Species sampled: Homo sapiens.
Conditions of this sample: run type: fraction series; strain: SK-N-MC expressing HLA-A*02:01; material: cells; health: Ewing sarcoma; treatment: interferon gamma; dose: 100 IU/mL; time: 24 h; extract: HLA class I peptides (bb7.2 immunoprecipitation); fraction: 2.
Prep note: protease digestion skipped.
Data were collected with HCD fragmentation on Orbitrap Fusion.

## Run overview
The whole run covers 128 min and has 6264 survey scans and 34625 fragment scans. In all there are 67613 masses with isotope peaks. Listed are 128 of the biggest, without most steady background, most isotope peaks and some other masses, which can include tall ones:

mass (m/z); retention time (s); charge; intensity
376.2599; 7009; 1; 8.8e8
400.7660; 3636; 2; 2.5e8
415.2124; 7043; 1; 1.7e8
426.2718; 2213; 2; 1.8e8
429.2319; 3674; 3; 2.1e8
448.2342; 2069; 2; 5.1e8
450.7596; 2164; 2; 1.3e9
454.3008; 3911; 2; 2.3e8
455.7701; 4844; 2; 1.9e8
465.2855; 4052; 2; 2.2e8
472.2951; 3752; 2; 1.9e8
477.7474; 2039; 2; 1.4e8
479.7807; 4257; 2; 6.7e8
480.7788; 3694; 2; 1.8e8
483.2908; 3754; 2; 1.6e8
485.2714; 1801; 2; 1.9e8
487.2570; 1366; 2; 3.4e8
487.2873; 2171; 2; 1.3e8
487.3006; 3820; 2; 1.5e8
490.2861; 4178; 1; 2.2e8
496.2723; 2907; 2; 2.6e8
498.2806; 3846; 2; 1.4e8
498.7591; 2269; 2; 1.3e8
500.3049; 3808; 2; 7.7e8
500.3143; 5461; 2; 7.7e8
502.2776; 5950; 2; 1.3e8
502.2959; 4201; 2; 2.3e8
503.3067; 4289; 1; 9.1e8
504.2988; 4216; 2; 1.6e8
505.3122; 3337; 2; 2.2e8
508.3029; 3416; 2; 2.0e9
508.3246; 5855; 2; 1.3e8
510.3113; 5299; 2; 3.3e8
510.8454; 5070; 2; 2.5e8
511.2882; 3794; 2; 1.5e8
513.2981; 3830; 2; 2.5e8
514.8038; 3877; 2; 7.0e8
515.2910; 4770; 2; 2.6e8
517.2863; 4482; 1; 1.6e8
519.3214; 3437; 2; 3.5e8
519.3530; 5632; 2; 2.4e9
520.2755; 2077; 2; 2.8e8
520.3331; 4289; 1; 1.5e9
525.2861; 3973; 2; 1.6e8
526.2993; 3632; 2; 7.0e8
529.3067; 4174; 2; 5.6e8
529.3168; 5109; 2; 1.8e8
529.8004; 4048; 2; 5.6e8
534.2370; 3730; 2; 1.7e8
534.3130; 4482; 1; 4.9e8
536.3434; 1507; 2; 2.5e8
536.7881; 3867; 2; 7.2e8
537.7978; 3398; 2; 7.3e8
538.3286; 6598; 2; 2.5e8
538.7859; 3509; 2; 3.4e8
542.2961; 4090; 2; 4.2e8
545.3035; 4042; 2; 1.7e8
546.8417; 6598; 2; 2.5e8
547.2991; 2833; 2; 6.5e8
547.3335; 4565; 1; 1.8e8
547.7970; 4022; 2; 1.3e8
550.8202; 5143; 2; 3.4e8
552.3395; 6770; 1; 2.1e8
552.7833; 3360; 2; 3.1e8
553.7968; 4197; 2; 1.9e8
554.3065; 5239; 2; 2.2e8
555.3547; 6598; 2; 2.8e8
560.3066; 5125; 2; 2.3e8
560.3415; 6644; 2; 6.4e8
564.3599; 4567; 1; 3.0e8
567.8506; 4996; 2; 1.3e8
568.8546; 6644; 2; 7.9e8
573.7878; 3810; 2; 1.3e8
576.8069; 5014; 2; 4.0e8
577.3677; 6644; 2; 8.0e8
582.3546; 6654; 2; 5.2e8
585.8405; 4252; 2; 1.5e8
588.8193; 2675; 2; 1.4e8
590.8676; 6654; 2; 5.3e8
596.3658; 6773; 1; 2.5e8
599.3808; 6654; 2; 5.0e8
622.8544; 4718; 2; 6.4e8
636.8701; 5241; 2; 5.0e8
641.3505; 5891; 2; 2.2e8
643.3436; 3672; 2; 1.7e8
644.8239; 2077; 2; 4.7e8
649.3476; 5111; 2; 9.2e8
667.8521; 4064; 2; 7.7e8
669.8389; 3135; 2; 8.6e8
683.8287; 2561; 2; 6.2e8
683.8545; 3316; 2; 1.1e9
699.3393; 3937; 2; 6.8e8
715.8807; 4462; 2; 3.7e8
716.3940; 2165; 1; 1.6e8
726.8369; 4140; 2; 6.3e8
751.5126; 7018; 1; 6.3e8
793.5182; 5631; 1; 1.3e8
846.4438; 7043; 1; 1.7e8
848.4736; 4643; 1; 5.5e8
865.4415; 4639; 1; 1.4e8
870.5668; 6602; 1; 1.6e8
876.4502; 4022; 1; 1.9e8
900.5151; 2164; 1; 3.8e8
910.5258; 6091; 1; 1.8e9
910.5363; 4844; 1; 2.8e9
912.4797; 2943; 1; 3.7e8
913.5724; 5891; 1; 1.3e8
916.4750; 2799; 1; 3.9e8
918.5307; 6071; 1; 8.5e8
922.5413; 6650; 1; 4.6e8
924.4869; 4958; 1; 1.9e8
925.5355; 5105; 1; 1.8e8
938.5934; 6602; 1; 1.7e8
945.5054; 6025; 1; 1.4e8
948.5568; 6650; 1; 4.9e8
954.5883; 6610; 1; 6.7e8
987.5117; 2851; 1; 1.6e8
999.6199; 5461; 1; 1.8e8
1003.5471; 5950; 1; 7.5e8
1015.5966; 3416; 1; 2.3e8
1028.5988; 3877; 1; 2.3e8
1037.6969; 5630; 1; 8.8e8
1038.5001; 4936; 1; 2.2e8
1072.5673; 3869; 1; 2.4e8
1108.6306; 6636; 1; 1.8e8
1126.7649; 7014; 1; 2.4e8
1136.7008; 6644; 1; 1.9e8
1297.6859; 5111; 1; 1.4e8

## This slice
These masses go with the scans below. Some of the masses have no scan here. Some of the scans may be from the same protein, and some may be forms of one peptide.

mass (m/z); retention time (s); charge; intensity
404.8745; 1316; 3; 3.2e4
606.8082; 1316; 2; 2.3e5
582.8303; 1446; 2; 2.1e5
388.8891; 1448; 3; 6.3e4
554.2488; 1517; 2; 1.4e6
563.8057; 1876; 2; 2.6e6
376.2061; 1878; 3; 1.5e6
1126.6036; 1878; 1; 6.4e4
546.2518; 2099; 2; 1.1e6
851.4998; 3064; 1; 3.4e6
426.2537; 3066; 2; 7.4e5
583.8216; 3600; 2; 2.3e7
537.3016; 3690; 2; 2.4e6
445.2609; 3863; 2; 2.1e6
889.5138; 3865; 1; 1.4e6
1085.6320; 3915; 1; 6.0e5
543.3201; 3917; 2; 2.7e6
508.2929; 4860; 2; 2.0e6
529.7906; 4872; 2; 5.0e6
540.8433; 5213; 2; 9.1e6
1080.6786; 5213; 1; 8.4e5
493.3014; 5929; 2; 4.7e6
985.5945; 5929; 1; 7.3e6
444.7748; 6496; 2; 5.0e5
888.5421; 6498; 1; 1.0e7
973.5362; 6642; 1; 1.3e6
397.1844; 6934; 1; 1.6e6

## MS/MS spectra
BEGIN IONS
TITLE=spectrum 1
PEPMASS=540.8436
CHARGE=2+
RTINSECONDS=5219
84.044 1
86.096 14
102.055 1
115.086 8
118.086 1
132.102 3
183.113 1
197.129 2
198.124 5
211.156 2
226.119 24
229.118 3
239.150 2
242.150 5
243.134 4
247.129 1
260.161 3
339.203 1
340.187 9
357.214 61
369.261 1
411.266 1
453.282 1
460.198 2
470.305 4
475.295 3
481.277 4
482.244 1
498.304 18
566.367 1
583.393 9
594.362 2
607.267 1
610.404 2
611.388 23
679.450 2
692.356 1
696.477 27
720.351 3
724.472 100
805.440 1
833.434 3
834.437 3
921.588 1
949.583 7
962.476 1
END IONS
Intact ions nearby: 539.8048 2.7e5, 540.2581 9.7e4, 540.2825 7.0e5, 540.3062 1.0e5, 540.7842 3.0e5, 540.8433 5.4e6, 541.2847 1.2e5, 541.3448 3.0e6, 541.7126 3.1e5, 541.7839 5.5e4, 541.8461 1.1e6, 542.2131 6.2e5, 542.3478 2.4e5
Peak identities: 84.044 = immonium E-H2O | 86.096 = immonium L/I | 102.055 = immonium E | 132.102 = y1 | 198.124 = int. PQ-CO | 226.119 = int. PQ | 239.150 = b2-NH3 | 242.150 = y2-H2O | 243.134 = y2-NH3 | 260.161 = y2 | 339.203 = y3-H2O | 340.187 = y3-NH3 | 357.214 = y3 | 369.261 = b3 | 411.266 = b7^2+ | 470.305 = a4 | 475.295 = b8^2+ | 481.277 = b4-NH3 | 498.304 = b4 | 583.393 = a5 | 594.362 = b5-NH3 | 611.388 = b5 | 696.477 = a6 | 724.472 = b6 | 921.588 = a8 | 949.583 = b8
Potential peptides: {"RVLELIPQI": "99%"}
Source protein: Target of Myb1 membrane trafficking protein (TOM1, O60784)

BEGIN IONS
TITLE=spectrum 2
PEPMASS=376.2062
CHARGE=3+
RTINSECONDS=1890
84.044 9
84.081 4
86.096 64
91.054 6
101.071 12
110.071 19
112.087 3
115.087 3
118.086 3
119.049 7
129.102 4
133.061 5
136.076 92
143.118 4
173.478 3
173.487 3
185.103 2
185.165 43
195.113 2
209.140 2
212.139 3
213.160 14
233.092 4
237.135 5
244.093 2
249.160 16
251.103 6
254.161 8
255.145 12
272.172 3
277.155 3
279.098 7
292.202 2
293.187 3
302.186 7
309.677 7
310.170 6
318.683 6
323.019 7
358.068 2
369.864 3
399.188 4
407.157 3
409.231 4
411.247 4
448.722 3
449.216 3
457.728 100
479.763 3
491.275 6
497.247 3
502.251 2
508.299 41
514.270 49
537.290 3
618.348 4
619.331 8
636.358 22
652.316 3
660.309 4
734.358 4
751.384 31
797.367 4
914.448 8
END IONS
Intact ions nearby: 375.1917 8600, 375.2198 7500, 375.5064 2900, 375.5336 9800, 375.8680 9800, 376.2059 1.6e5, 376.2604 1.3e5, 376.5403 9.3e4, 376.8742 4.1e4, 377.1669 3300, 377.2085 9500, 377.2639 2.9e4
Peak identities: 84.044 = immonium Q-NH3 | 86.096 = immonium L/I | 101.071 = immonium Q | 110.071 = immonium H | 112.087 = immonium R-NH3 | 118.086 = y1 | 136.076 = immonium Y | 185.165 = a2 | 213.160 = b2 | 237.135 = y2-H2O | 244.093 = int. DQ | 249.160 = int. LY-CO | 251.103 = int. YD-CO | 254.161 = int. PR | 255.145 = y2 | 277.155 = int. LY | 279.098 = int. YD | 310.170 = y5-NH3^2+ | 318.683 = y5^2+ | 407.157 = int. YDQ | 411.247 = y3 | 448.722 = y7-H2O^2+ | 449.216 = y7-NH3^2+ | 457.728 = y7^2+ | 491.275 = y4-NH3 | 497.247 = int. DQPR | 508.299 = y4 | 514.270 = y8^2+ | 619.331 = y5-NH3 | 636.358 = y5 | 734.358 = y6-NH3 | 751.384 = y6 | 914.448 = y7
Potential peptides: {"VLYDQPRHV": "99%"}
Source protein: Mediator of RNA polymerase II transcription subunit 12 (MED12, Q93074)

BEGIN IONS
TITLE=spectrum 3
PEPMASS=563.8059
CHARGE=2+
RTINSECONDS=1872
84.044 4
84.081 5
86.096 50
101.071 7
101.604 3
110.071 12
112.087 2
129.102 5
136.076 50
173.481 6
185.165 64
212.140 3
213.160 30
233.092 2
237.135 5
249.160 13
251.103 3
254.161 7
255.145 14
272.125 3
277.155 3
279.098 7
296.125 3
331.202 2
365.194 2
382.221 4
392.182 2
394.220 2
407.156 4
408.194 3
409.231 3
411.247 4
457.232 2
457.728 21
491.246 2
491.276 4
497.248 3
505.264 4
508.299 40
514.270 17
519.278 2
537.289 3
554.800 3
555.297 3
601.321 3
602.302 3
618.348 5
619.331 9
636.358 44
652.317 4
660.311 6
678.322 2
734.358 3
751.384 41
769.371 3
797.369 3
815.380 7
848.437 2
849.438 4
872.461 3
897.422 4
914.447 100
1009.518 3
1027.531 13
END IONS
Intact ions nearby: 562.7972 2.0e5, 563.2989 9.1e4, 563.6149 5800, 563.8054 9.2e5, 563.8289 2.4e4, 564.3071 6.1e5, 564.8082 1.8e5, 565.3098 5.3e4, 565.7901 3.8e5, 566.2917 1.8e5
Same neutral mass as scan 2, in a different charge state and at about the same time. Shared peaks include scan 2's y2, y3, y4, y5, y6, y7, y7^2+ and y8^2+.
Peak identities: 84.044 = immonium Q-NH3 | 86.096 = immonium L/I | 101.071 = immonium Q | 110.071 = immonium H | 112.087 = immonium R-NH3 | 136.076 = immonium Y | 185.165 = a2 | 213.160 = b2 | 237.135 = y2-H2O | 249.160 = int. LY-CO | 251.103 = int. YD-CO | 254.161 = int. PR | 255.145 = y2 | 277.155 = int. LY | 279.098 = int. YD | 382.221 = int. QPR | 392.182 = int. LYD | 394.220 = y3-NH3 | 407.156 = int. YDQ | 411.247 = y3 | 457.728 = y7^2+ | 491.246 = b4 | 491.276 = y4-NH3 | 497.248 = int. DQPR | 505.264 = b8^2+ | 508.299 = y4 | 514.270 = y8^2+ | 519.278 = int. QPRH | 554.800 = parent-H2O^2+ | 555.297 = parent-H2O^2+ 13C | 619.331 = y5-NH3 | 636.358 = y5 | 734.358 = y6-NH3 | 751.384 = y6 | 872.461 = b7 | 897.422 = y7-NH3 | 914.447 = y7 | 1009.518 = b8 | 1027.531 = y8
Potential peptides: {"VLYDQPRHV": "99%"}
Source protein: Mediator of RNA polymerase II transcription subunit 12 (MED12, Q93074)

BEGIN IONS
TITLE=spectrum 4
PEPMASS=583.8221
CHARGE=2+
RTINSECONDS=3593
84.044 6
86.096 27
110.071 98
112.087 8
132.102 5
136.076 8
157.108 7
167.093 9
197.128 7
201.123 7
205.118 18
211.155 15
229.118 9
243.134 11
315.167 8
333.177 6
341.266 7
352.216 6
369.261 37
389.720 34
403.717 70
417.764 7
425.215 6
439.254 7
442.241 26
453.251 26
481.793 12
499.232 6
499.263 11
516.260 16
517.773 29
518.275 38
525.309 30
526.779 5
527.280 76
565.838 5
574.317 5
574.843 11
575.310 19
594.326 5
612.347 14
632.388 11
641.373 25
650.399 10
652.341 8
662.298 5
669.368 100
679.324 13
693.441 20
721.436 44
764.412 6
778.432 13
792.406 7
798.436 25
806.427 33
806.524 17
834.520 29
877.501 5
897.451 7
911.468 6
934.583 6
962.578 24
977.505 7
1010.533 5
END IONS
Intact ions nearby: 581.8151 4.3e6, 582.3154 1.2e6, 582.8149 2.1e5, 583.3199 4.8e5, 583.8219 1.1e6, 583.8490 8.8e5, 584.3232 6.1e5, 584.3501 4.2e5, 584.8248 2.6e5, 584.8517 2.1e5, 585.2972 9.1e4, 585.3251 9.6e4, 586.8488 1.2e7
Peak identities: 84.044 = immonium E-H2O | 86.096 = immonium L/I | 112.087 = immonium R-NH3 | 132.102 = y1 | 136.076 = immonium Y | 499.232 = b4-NH3 | 516.260 = b4 | 518.275 = b8^2+ | 575.310 = parent-NH3^2+ | 662.298 = b5-NH3 | 679.324 = b5 | 764.412 = a6 | 792.406 = b6 | 911.468 = y7 | 1010.533 = y8
Potential peptides: {"RVMEYISRL": "90%"}
Source protein: Clathrin heavy chain 2 (CLTCL1, P53675)
Apparently also in the isolation window: RVLPPSALQSV [z=2] - 205.118 = y2 | 333.177 = y3 | 369.261 = b3 | 650.399 = b6 | 721.436 = b7 | 798.436 = y8 | 834.520 = b8 | 962.578 = b9

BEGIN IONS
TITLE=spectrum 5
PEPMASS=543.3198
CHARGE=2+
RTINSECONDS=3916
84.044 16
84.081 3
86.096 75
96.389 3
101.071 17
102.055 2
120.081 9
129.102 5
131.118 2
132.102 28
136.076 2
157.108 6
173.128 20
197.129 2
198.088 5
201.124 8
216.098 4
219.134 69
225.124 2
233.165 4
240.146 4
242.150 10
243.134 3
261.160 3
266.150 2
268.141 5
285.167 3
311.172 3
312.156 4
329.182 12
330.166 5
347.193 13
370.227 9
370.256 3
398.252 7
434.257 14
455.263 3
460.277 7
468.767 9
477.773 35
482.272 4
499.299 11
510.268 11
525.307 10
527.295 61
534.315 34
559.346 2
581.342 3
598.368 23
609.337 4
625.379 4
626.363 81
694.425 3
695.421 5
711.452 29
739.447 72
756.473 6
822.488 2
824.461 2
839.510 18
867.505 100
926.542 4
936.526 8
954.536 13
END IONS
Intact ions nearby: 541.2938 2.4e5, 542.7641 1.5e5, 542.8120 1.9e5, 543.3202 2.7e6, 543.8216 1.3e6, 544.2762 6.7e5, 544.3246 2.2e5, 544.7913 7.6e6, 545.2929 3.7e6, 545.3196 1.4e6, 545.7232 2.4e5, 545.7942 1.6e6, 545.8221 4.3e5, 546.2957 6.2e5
Peak identities: 84.044 = immonium E-H2O | 86.096 = immonium L/I | 101.071 = immonium Q | 102.055 = immonium E | 132.102 = y1 | 198.088 = int. QS-H2O | 201.124 = y2-H2O | 216.098 = int. QS | 219.134 = y2 | 225.124 = int. LE-H2O | 242.150 = int. QL | 243.134 = int. LE | 268.141 = b2-NH3 | 285.167 = b2 | 329.182 = y3-H2O | 330.166 = y3-NH3 | 347.193 = y3 | 370.227 = b6^2+ | 370.256 = a3 | 398.252 = b3 | 434.257 = b7^2+ | 460.277 = y4 | 468.767 = b8-H2O^2+ | 477.773 = b8^2+ | 510.268 = b4-NH3 | 527.295 = b4 | 534.315 = parent-H2O^2+ | 559.346 = y5 | 609.337 = b5-NH3 | 626.363 = b5 | 711.452 = a6 | 739.447 = b6 | 839.510 = a7 | 867.505 = b7 | 926.542 = a8 | 936.526 = b8-H2O | 954.536 = b8
Potential peptides: {"RQLEVLQSI": "99%"}
Source protein: G2/mitotic-specific cyclin-B2 (CCNB2, O95067)
Apparently also in the isolation window: FLEPVNPRL [z=2] - 261.160 = b2 | 499.299 = y4 | 598.368 = y5 | 695.421 = y6 | 824.461 = y7

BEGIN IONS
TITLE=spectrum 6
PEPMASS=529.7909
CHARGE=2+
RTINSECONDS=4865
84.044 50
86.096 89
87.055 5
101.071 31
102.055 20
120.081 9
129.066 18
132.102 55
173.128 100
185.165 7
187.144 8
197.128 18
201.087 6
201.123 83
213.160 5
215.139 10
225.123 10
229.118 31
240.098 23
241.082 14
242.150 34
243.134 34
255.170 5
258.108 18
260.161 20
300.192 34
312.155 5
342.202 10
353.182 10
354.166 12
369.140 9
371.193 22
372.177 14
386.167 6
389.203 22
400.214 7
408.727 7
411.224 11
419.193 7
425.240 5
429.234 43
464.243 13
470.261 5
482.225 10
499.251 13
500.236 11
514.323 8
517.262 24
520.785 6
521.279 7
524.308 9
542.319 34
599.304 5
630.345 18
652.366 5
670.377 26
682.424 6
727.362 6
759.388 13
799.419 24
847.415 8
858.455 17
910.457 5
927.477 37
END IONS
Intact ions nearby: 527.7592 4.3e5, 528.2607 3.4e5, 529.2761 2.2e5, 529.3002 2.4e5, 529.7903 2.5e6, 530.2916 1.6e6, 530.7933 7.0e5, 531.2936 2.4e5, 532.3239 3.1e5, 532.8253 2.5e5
Peak identities: 84.044 = immonium E-H2O | 86.096 = immonium L/I | 101.071 = immonium Q | 102.055 = immonium E | 132.102 = y1 | 173.128 = a2 | 185.165 = int. LV-CO | 201.123 = b2 | 213.160 = int. LV | 229.118 = int. VE | 240.098 = int. QE-H2O | 242.150 = y2-H2O | 243.134 = y2-NH3 | 258.108 = int. QE | 260.161 = y2 | 300.192 = b3 | 342.202 = int. LVE | 371.193 = y3-H2O | 372.177 = y3-NH3 | 386.167 = int. QEQ | 389.203 = y3 | 411.224 = b4-H2O | 429.234 = b4 | 470.261 = int. VELQ | 499.251 = y4-H2O | 500.236 = y4-NH3 | 514.323 = a5 | 517.262 = y4 | 520.785 = parent-H2O^2+ | 521.279 = parent-NH3^2+ | 524.308 = b5-H2O | 542.319 = b5 | 630.345 = y5 | 652.366 = b6-H2O | 670.377 = b6 | 759.388 = y6 | 799.419 = b7 | 858.455 = y7 | 910.457 = b8-NH3 | 927.477 = b8
Potential peptides: {"SLVELQEQL": "99%"}
Source protein: Dysbindin (DTNBP1, Q96EV8)

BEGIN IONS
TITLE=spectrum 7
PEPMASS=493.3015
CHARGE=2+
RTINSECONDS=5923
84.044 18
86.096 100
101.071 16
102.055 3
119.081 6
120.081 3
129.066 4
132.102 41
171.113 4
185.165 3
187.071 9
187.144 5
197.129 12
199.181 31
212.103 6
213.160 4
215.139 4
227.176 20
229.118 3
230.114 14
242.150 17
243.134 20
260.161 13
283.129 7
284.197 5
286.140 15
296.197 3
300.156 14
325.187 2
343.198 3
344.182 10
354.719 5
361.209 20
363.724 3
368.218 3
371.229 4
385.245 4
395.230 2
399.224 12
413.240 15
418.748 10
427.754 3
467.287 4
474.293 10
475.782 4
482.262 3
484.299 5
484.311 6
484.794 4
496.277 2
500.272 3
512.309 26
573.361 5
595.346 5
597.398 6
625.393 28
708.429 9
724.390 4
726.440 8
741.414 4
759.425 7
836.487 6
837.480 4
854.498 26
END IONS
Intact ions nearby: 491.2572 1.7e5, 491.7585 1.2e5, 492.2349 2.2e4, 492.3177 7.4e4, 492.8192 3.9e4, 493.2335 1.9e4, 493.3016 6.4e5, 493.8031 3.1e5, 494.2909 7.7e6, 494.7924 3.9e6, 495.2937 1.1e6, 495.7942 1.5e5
Peak identities: 84.044 = immonium E-H2O | 86.096 = immonium L/I | 101.071 = immonium Q | 102.055 = immonium E | 132.102 = y1 | 171.113 = int. LG | 185.165 = int. VL-CO | 187.071 = int. GE | 187.144 = int. LT-CO | 197.129 = int. LT-H2O | 199.181 = a2 | 212.103 = int. TQ-H2O | 213.160 = int. VL | 215.139 = int. LT | 227.176 = b2 | 229.118 = int. EV | 230.114 = int. TQ | 242.150 = y2-H2O | 243.134 = y2-NH3 | 260.161 = y2 | 284.197 = b3 | 286.140 = int. GEV | 300.156 = int. LGE | 343.198 = y3-H2O | 344.182 = y3-NH3 | 361.209 = y3 | 385.245 = a4 | 395.230 = b4-H2O | 399.224 = int. LGEV | 413.240 = b4 | 474.293 = y4 | 484.299 = parent-H2O^2+ | 484.311 = a5 | 512.309 = b5 | 573.361 = y5 | 597.398 = a6 | 625.393 = b6 | 708.429 = b7-H2O | 726.440 = b7 | 741.414 = y7-H2O | 759.425 = y7 | 836.487 = b8-H2O | 837.480 = b8-NH3 | 854.498 = b8
Potential peptides: {"LLGEVLTQL": "99%"}
Source protein: Cullin-1 (CUL1, Q13616)

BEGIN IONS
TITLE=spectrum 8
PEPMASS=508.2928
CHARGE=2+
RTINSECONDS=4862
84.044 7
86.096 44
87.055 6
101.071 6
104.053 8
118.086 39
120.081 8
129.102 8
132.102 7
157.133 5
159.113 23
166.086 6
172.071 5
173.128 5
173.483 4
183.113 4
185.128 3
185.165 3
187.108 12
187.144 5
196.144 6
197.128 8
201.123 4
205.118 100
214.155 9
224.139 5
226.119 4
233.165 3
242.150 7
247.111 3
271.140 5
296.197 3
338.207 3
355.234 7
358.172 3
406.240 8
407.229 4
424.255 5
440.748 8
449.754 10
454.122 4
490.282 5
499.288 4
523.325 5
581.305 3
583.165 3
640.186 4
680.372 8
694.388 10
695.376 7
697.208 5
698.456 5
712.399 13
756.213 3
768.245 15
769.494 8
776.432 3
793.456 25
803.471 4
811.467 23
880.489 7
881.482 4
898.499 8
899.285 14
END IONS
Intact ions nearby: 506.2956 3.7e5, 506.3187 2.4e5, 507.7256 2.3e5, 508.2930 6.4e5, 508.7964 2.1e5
Peak identities: 84.044 = immonium Q-NH3 | 86.096 = immonium L/I | 87.055 = immonium N | 101.071 = a1 | 118.086 = y1 | 172.071 = int. NG | 173.128 = int. LS-CO | 183.113 = int. LS-H2O | 187.108 = y2-H2O | 201.123 = int. LS | 205.118 = y2 | 214.155 = a2 | 224.139 = b2-H2O | 242.150 = b2 | 271.140 = int. VNG | 338.207 = b3-NH3 | 355.234 = b3 | 358.172 = int. SVNG | 424.255 = b4-H2O | 499.288 = parent-H2O^2+ | 523.325 = b5-H2O | 694.388 = b7-H2O | 695.376 = b7-NH3 | 712.399 = b7 | 793.456 = b8-H2O | 811.467 = b8 | 880.489 = b9-H2O | 898.499 = b9
Potential peptides: {"QLLSVNGVSV": "99%"}
Source protein: Protein lin-7 homolog A (LIN7A, O14910) (or a close relative)

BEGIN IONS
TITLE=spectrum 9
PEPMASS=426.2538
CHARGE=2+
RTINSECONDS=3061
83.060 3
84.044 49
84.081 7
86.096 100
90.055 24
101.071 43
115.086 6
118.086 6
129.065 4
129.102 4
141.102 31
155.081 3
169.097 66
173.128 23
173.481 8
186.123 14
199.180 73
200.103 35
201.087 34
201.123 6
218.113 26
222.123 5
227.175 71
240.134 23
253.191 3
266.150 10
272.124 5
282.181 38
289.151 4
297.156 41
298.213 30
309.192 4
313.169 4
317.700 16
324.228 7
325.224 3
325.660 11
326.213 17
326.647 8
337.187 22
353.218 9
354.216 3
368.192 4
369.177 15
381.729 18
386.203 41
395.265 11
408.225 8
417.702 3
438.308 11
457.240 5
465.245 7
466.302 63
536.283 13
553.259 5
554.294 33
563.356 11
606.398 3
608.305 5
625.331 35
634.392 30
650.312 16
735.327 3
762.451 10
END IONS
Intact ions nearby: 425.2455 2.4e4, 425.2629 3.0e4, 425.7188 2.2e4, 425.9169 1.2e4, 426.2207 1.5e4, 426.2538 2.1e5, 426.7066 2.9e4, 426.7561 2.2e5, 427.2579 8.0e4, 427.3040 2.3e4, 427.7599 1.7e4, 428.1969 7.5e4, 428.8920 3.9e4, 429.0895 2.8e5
Peak identities: 84.044 = immonium Q-NH3 | 86.096 = immonium L/I | 90.055 = y1 | 101.071 = immonium Q | 141.102 = int. AP-CO | 169.097 = int. AP | 199.180 = a2 | 200.103 = y2-H2O | 201.087 = y2-NH3 | 218.113 = y2 | 227.175 = b2 | 240.134 = int. APA | 266.150 = int. PAP | 272.124 = y3-NH3 | 282.181 = int. LAP | 289.151 = y3 | 297.156 = int. PAQ | 298.213 = b3 | 337.187 = int. APAP | 353.218 = int. LAPA | 368.192 = y4-H2O | 369.177 = y4-NH3 | 386.203 = y4 | 395.265 = b4 | 438.308 = a5 | 457.240 = y5 | 465.245 = int. PAPAQ | 466.302 = b5 | 554.294 = y6 | 563.356 = b6 | 606.398 = a7 | 608.305 = y7-NH3 | 625.331 = y7 | 634.392 = b7 | 762.451 = b8
Potential peptides: {"LLAPAPAQA": "99%"}
Source protein: Sin3 histone deacetylase corepressor complex component SDS3 (SUDS3, Q9H7L9)

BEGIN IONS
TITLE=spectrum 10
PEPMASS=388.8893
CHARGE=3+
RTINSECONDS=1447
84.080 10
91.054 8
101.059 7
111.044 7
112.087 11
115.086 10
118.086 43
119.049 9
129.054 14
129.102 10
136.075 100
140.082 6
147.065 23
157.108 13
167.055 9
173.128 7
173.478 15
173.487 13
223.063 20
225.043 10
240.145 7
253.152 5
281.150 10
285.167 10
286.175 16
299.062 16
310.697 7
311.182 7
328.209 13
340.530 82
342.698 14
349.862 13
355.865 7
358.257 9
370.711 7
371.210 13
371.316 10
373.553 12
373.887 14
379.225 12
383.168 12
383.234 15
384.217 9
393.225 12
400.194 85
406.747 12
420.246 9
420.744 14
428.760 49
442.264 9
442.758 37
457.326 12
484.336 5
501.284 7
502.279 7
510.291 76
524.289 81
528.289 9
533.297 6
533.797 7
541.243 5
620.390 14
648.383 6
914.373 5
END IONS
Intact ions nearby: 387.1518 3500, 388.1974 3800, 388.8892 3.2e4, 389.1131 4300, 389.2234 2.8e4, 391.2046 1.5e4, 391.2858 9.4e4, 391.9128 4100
Peak identities: 84.080 = immonium K-NH3 | 112.087 = immonium R-NH3 | 118.086 = y1 | 136.075 = immonium Y | 281.150 = y2 | 285.167 = b2 | 342.698 = b5^2+ | 383.168 = b3-NH3 | 383.234 = y6^2+ | 384.217 = b6-H2O^2+ | 393.225 = b6^2+ | 400.194 = b3 | 442.758 = b7^2+ | 524.289 = b8^2+ | 528.289 = b4
Potential peptides: {"RQDKRTVYV": "99%"}
Source protein: Cohesin subunit SA-2 (STAG2, Q8N3U4)

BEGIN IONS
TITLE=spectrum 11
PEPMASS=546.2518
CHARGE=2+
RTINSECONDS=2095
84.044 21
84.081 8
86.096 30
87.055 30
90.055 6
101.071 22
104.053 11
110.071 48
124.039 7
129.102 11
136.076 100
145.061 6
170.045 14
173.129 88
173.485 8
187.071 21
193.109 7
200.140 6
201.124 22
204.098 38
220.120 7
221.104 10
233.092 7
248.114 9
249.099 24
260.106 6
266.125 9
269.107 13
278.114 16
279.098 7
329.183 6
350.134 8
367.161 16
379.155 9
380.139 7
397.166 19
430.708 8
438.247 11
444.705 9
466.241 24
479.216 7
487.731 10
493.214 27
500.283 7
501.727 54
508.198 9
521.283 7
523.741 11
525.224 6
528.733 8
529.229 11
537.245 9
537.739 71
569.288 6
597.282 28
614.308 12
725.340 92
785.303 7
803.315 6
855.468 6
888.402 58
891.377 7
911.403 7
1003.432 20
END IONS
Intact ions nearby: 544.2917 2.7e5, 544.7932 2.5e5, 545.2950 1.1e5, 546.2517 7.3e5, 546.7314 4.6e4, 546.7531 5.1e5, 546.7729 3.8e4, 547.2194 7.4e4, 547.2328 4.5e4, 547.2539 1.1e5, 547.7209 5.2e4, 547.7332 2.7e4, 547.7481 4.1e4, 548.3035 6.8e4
Peak identities: 84.044 = immonium Q-NH3 | 86.096 = immonium L/I | 87.055 = immonium N | 90.055 = y1 | 101.071 = immonium Q | 104.053 = immonium M | 110.071 = immonium H | 136.076 = immonium Y | 173.129 = a2 | 187.071 = y2-NH3 | 201.124 = b2 | 204.098 = y2 | 260.106 = int. MQ | 266.125 = int. QH | 269.107 = int. HM | 278.114 = int. YN | 329.183 = b3 | 350.134 = y3-NH3 | 367.161 = y3 | 397.166 = int. QHM | 438.247 = a4 | 444.705 = b7^2+ | 466.241 = b4 | 493.214 = b8-NH3^2+ | 501.727 = b8^2+ | 525.224 = int. QHMQ | 537.245 = parent-H2O^2+ | 537.739 = parent-NH3^2+ | 569.288 = a5 | 597.282 = b5 | 725.340 = b6 | 888.402 = b7 | 891.377 = y7
Potential peptides: {"SLQHMQYNA": "99%"}
Source protein: Homeobox protein Nkx-2.2 (NKX2-2, O95096)

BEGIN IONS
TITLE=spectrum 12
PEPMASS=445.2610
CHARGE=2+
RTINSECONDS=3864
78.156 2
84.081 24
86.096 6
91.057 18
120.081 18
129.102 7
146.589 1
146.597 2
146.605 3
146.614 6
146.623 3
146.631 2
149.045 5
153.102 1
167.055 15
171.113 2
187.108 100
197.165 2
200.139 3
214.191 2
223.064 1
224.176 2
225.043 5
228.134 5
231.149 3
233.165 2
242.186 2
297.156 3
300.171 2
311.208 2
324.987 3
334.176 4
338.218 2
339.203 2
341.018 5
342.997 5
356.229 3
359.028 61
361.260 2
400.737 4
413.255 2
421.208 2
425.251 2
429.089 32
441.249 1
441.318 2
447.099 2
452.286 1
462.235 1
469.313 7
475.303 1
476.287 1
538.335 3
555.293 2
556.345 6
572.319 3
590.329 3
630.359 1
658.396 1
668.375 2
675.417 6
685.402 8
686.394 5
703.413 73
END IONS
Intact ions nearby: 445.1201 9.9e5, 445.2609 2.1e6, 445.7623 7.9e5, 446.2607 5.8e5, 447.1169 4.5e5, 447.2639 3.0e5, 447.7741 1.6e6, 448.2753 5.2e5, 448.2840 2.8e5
Peak identities: 84.081 = immonium K-NH3 | 86.096 = immonium L/I | 120.081 = immonium F | 187.108 = y2 | 200.139 = int. LN-CO | 214.191 = a2 | 224.176 = b2-H2O | 228.134 = int. LN | 242.186 = b2 | 334.176 = y3 | 338.218 = b3-H2O | 339.203 = b3-NH3 | 356.229 = b3 | 400.737 = b7^2+ | 421.208 = y4 | 441.318 = a4 | 452.286 = b4-NH3 | 462.235 = int. NISF | 469.313 = b4 | 538.335 = b5-H2O | 556.345 = b5 | 675.417 = a6 | 685.402 = b6-H2O | 703.413 = b6
Potential peptides: {"KLNISFPA": "99%"}
Source protein: Small ribosomal subunit protein eS6 (RPS6, P62753)

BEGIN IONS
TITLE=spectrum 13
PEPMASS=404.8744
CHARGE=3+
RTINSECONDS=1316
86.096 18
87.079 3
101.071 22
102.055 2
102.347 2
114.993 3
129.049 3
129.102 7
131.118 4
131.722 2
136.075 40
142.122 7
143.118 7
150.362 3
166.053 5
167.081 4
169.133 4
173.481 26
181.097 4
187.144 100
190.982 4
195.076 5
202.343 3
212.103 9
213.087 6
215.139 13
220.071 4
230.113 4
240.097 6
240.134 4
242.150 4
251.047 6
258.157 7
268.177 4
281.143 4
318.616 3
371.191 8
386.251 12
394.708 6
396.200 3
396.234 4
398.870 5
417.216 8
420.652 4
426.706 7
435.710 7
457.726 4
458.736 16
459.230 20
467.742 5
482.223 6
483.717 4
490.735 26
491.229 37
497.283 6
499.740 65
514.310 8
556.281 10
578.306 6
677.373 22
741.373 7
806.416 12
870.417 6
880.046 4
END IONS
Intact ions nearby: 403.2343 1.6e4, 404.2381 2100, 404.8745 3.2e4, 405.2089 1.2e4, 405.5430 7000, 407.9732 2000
Peak identities: 86.096 = immonium L/I | 101.071 = immonium Q | 102.055 = immonium E | 136.075 = immonium Y | 166.053 = y1 | 187.144 = a2 | 215.139 = b2 | 242.150 = int. LQ | 258.157 = y2-CH4SO | 281.143 = y4-NH3^2+ | 371.191 = y5^2+ | 386.251 = y3-CH4SO | 398.870 = parent-H2O^3+ | 426.706 = y6-H2O^2+ | 435.710 = y6^2+ | 467.742 = y7-CH4SO^2+ | 490.735 = y7-H2O^2+ | 491.229 = y7-NH3^2+ | 499.740 = y7^2+ | 514.310 = y4-CH4SO | 556.281 = y8^2+ | 578.306 = y4 | 677.373 = y5-CH4SO | 741.373 = y5 | 806.416 = y6-CH4SO | 870.417 = y6
Potential peptides: {"TLQEYQKRM[Oxidation]": "99%"}
Source protein: Sin3 histone deacetylase corepressor complex component SDS3 (SUDS3, Q9H7L9)

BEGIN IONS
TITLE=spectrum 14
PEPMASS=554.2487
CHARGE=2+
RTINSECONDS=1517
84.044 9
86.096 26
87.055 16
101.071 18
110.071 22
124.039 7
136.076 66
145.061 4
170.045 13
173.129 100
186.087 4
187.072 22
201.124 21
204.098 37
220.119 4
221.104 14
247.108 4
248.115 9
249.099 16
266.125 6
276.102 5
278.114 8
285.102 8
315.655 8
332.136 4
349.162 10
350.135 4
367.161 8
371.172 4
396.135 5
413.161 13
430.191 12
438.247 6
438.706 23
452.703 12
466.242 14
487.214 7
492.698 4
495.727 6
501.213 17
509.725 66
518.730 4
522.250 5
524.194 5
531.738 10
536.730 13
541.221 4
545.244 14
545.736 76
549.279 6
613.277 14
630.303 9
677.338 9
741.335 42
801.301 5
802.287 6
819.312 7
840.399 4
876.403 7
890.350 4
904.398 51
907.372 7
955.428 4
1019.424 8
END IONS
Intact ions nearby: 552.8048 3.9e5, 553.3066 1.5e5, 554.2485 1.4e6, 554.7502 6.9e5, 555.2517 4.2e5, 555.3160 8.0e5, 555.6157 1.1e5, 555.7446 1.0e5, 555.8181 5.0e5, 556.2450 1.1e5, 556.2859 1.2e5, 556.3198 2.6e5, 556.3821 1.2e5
Against scan 11, the neutral mass is about 15.99 Da heavier. Shared peaks include scan 11's b2, b4, y2 and y3. Moved by the same mass, divided by the ion's charge: scan 11's b5 to 613.277, b6 to 741.335, b7 to 904.398, b7^2+ to 452.703, b8^2+ to 509.725.
Peak identities: 84.044 = immonium Q-NH3 | 86.096 = immonium L/I | 87.055 = immonium N | 101.071 = immonium Q | 110.071 = immonium H | 136.076 = immonium Y | 173.129 = a2 | 186.087 = y2-H2O | 187.072 = y2-NH3 | 201.124 = b2 | 204.098 = y2 | 266.125 = int. QH | 276.102 = int. M[Oxidation]Q | 278.114 = int. YN | 285.102 = int. HM[Oxidation] | 350.135 = y3-NH3 | 367.161 = y3 | 371.172 = b6^2+ | 413.161 = int. QHM[Oxidation] | 438.247 = a4 | 452.703 = b7^2+ | 466.242 = b4 | 501.213 = b8-NH3^2+ | 509.725 = b8^2+ | 522.250 = parent-CH4SO^2+ | 541.221 = int. QHM[Oxidation]Q | 545.244 = parent-H2O^2+ | 545.736 = parent-NH3^2+ | 549.279 = b5-CH4SO | 613.277 = b5 | 677.338 = b6-CH4SO | 741.335 = b6 | 840.399 = b7-CH4SO | 876.403 = a7 | 890.350 = y7-NH3 | 904.398 = b7 | 907.372 = y7
Potential peptides: {"SLQHM[Oxidation]QYNA": "99%"}
Source protein: Homeobox protein Nkx-2.2 (NKX2-2, O95096)

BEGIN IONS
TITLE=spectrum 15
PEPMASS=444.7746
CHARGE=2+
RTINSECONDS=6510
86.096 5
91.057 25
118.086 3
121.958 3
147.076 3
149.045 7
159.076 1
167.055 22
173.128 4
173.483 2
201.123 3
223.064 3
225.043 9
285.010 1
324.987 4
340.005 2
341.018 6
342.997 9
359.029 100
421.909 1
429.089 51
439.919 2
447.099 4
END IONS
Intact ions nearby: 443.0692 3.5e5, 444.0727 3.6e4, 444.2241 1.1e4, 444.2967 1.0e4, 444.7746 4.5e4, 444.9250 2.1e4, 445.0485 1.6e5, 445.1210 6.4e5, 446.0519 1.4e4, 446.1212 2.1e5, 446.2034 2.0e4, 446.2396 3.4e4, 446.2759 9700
Peak identities: 86.096 = immonium L/I | 118.086 = y1 | 173.128 = a2 | 201.123 = b2
Potential peptides: {"SLLSLVSAV": "90%"}
Source protein: Phosphatidylinositol N-acetylglucosaminyltransferase subunit Q (PIGQ, Q9BRB3)

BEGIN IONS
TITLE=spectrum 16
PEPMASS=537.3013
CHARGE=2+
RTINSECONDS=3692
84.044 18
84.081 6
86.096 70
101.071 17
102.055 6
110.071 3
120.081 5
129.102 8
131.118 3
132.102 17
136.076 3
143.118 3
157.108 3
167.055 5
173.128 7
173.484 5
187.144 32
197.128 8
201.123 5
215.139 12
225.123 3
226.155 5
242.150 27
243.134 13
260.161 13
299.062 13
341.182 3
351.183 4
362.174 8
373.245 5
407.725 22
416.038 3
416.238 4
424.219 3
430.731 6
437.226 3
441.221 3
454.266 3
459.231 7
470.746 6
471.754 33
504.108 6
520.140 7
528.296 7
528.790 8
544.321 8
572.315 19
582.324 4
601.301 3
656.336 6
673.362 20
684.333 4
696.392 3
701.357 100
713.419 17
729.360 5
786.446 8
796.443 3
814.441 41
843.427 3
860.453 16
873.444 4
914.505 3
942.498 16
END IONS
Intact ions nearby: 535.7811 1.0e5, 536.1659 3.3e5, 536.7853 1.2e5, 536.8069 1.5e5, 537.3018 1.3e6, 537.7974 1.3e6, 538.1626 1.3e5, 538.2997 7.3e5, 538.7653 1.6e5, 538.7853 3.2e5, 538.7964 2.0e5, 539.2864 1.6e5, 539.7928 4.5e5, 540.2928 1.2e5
Peak identities: 84.044 = immonium E-H2O | 86.096 = immonium L/I | 101.071 = immonium Q | 102.055 = immonium E | 132.102 = y1 | 173.128 = int. SL-CO | 201.123 = int. SL | 242.150 = y2-H2O | 243.134 = y2-NH3 | 260.161 = y2 | 351.183 = b6^2+ | 373.245 = y3 | 407.725 = b7^2+ | 441.221 = b4-H2O | 459.231 = b4 | 471.754 = b8^2+ | 528.296 = parent-H2O^2+ | 528.790 = parent-NH3^2+ | 544.321 = a5 | 572.315 = b5 | 673.362 = a6 | 684.333 = b6-NH3 | 701.357 = b6 | 786.446 = a7 | 814.441 = b7 | 914.505 = a8 | 942.498 = b8
Potential peptides: {"RQSSLELQL": "99%"}
Source protein: Mediator of RNA polymerase II transcription subunit 12 (MED12, Q93074)

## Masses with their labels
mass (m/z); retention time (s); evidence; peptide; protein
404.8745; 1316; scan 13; TLQEYQKRM[Oxidation]; SUDS3
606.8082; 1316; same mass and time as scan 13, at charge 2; TLQEYQKRM[Oxidation]; SUDS3
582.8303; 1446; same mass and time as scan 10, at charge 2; RQDKRTVYV; STAG2
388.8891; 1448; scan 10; RQDKRTVYV; STAG2
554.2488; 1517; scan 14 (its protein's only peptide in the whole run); SLQHM[Oxidation]QYNA; NKX2-2 (rests on one peptide)
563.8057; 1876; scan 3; VLYDQPRHV; MED12
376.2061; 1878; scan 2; VLYDQPRHV; MED12
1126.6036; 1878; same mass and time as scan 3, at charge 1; VLYDQPRHV; MED12
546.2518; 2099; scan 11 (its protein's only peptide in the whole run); SLQHMQYNA; NKX2-2 (rests on one peptide)
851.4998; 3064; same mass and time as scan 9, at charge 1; LLAPAPAQA; SUDS3
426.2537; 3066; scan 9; LLAPAPAQA; SUDS3
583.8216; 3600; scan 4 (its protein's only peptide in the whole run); RVMEYISRL; CLTCL1 (rests on one peptide)
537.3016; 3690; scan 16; RQSSLELQL; MED12
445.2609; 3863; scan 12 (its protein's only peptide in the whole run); KLNISFPA; RPS6 (rests on one peptide)
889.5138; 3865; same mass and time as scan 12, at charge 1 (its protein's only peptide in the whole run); KLNISFPA; RPS6 (rests on one peptide)
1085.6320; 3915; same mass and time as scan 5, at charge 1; RQLEVLQSI; CCNB2
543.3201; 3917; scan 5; RQLEVLQSI; CCNB2
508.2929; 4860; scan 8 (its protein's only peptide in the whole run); QLLSVNGVSV; LIN7A (or a close relative) (rests on one peptide)
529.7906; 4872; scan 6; SLVELQEQL; DTNBP1
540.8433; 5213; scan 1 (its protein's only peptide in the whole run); RVLELIPQI; TOM1 (rests on one peptide)
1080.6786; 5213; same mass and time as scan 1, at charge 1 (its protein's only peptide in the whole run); RVLELIPQI; TOM1 (rests on one peptide)
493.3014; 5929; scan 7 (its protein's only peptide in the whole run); LLGEVLTQL; CUL1 (rests on one peptide)
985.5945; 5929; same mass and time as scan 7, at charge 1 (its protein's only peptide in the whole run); LLGEVLTQL; CUL1 (rests on one peptide)
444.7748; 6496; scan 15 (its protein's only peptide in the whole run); SLLSLVSAV; PIGQ (rests on one peptide)
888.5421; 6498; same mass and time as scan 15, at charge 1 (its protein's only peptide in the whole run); SLLSLVSAV; PIGQ (rests on one peptide)
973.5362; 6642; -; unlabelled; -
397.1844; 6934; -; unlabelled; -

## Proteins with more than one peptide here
- Scans 2, 3 and 16: 2 peptides of Mediator of RNA polymerase II transcription subunit 12 (MED12, Q93074). These scans cover residues 724-732 and 1357-1365 of its 2177 residues.
- Scans 9 and 13: 2 peptides of Sin3 histone deacetylase corepressor complex component SDS3 (SUDS3, Q9H7L9). These scans cover residues 6-14 and 91-99 of its 328 residues.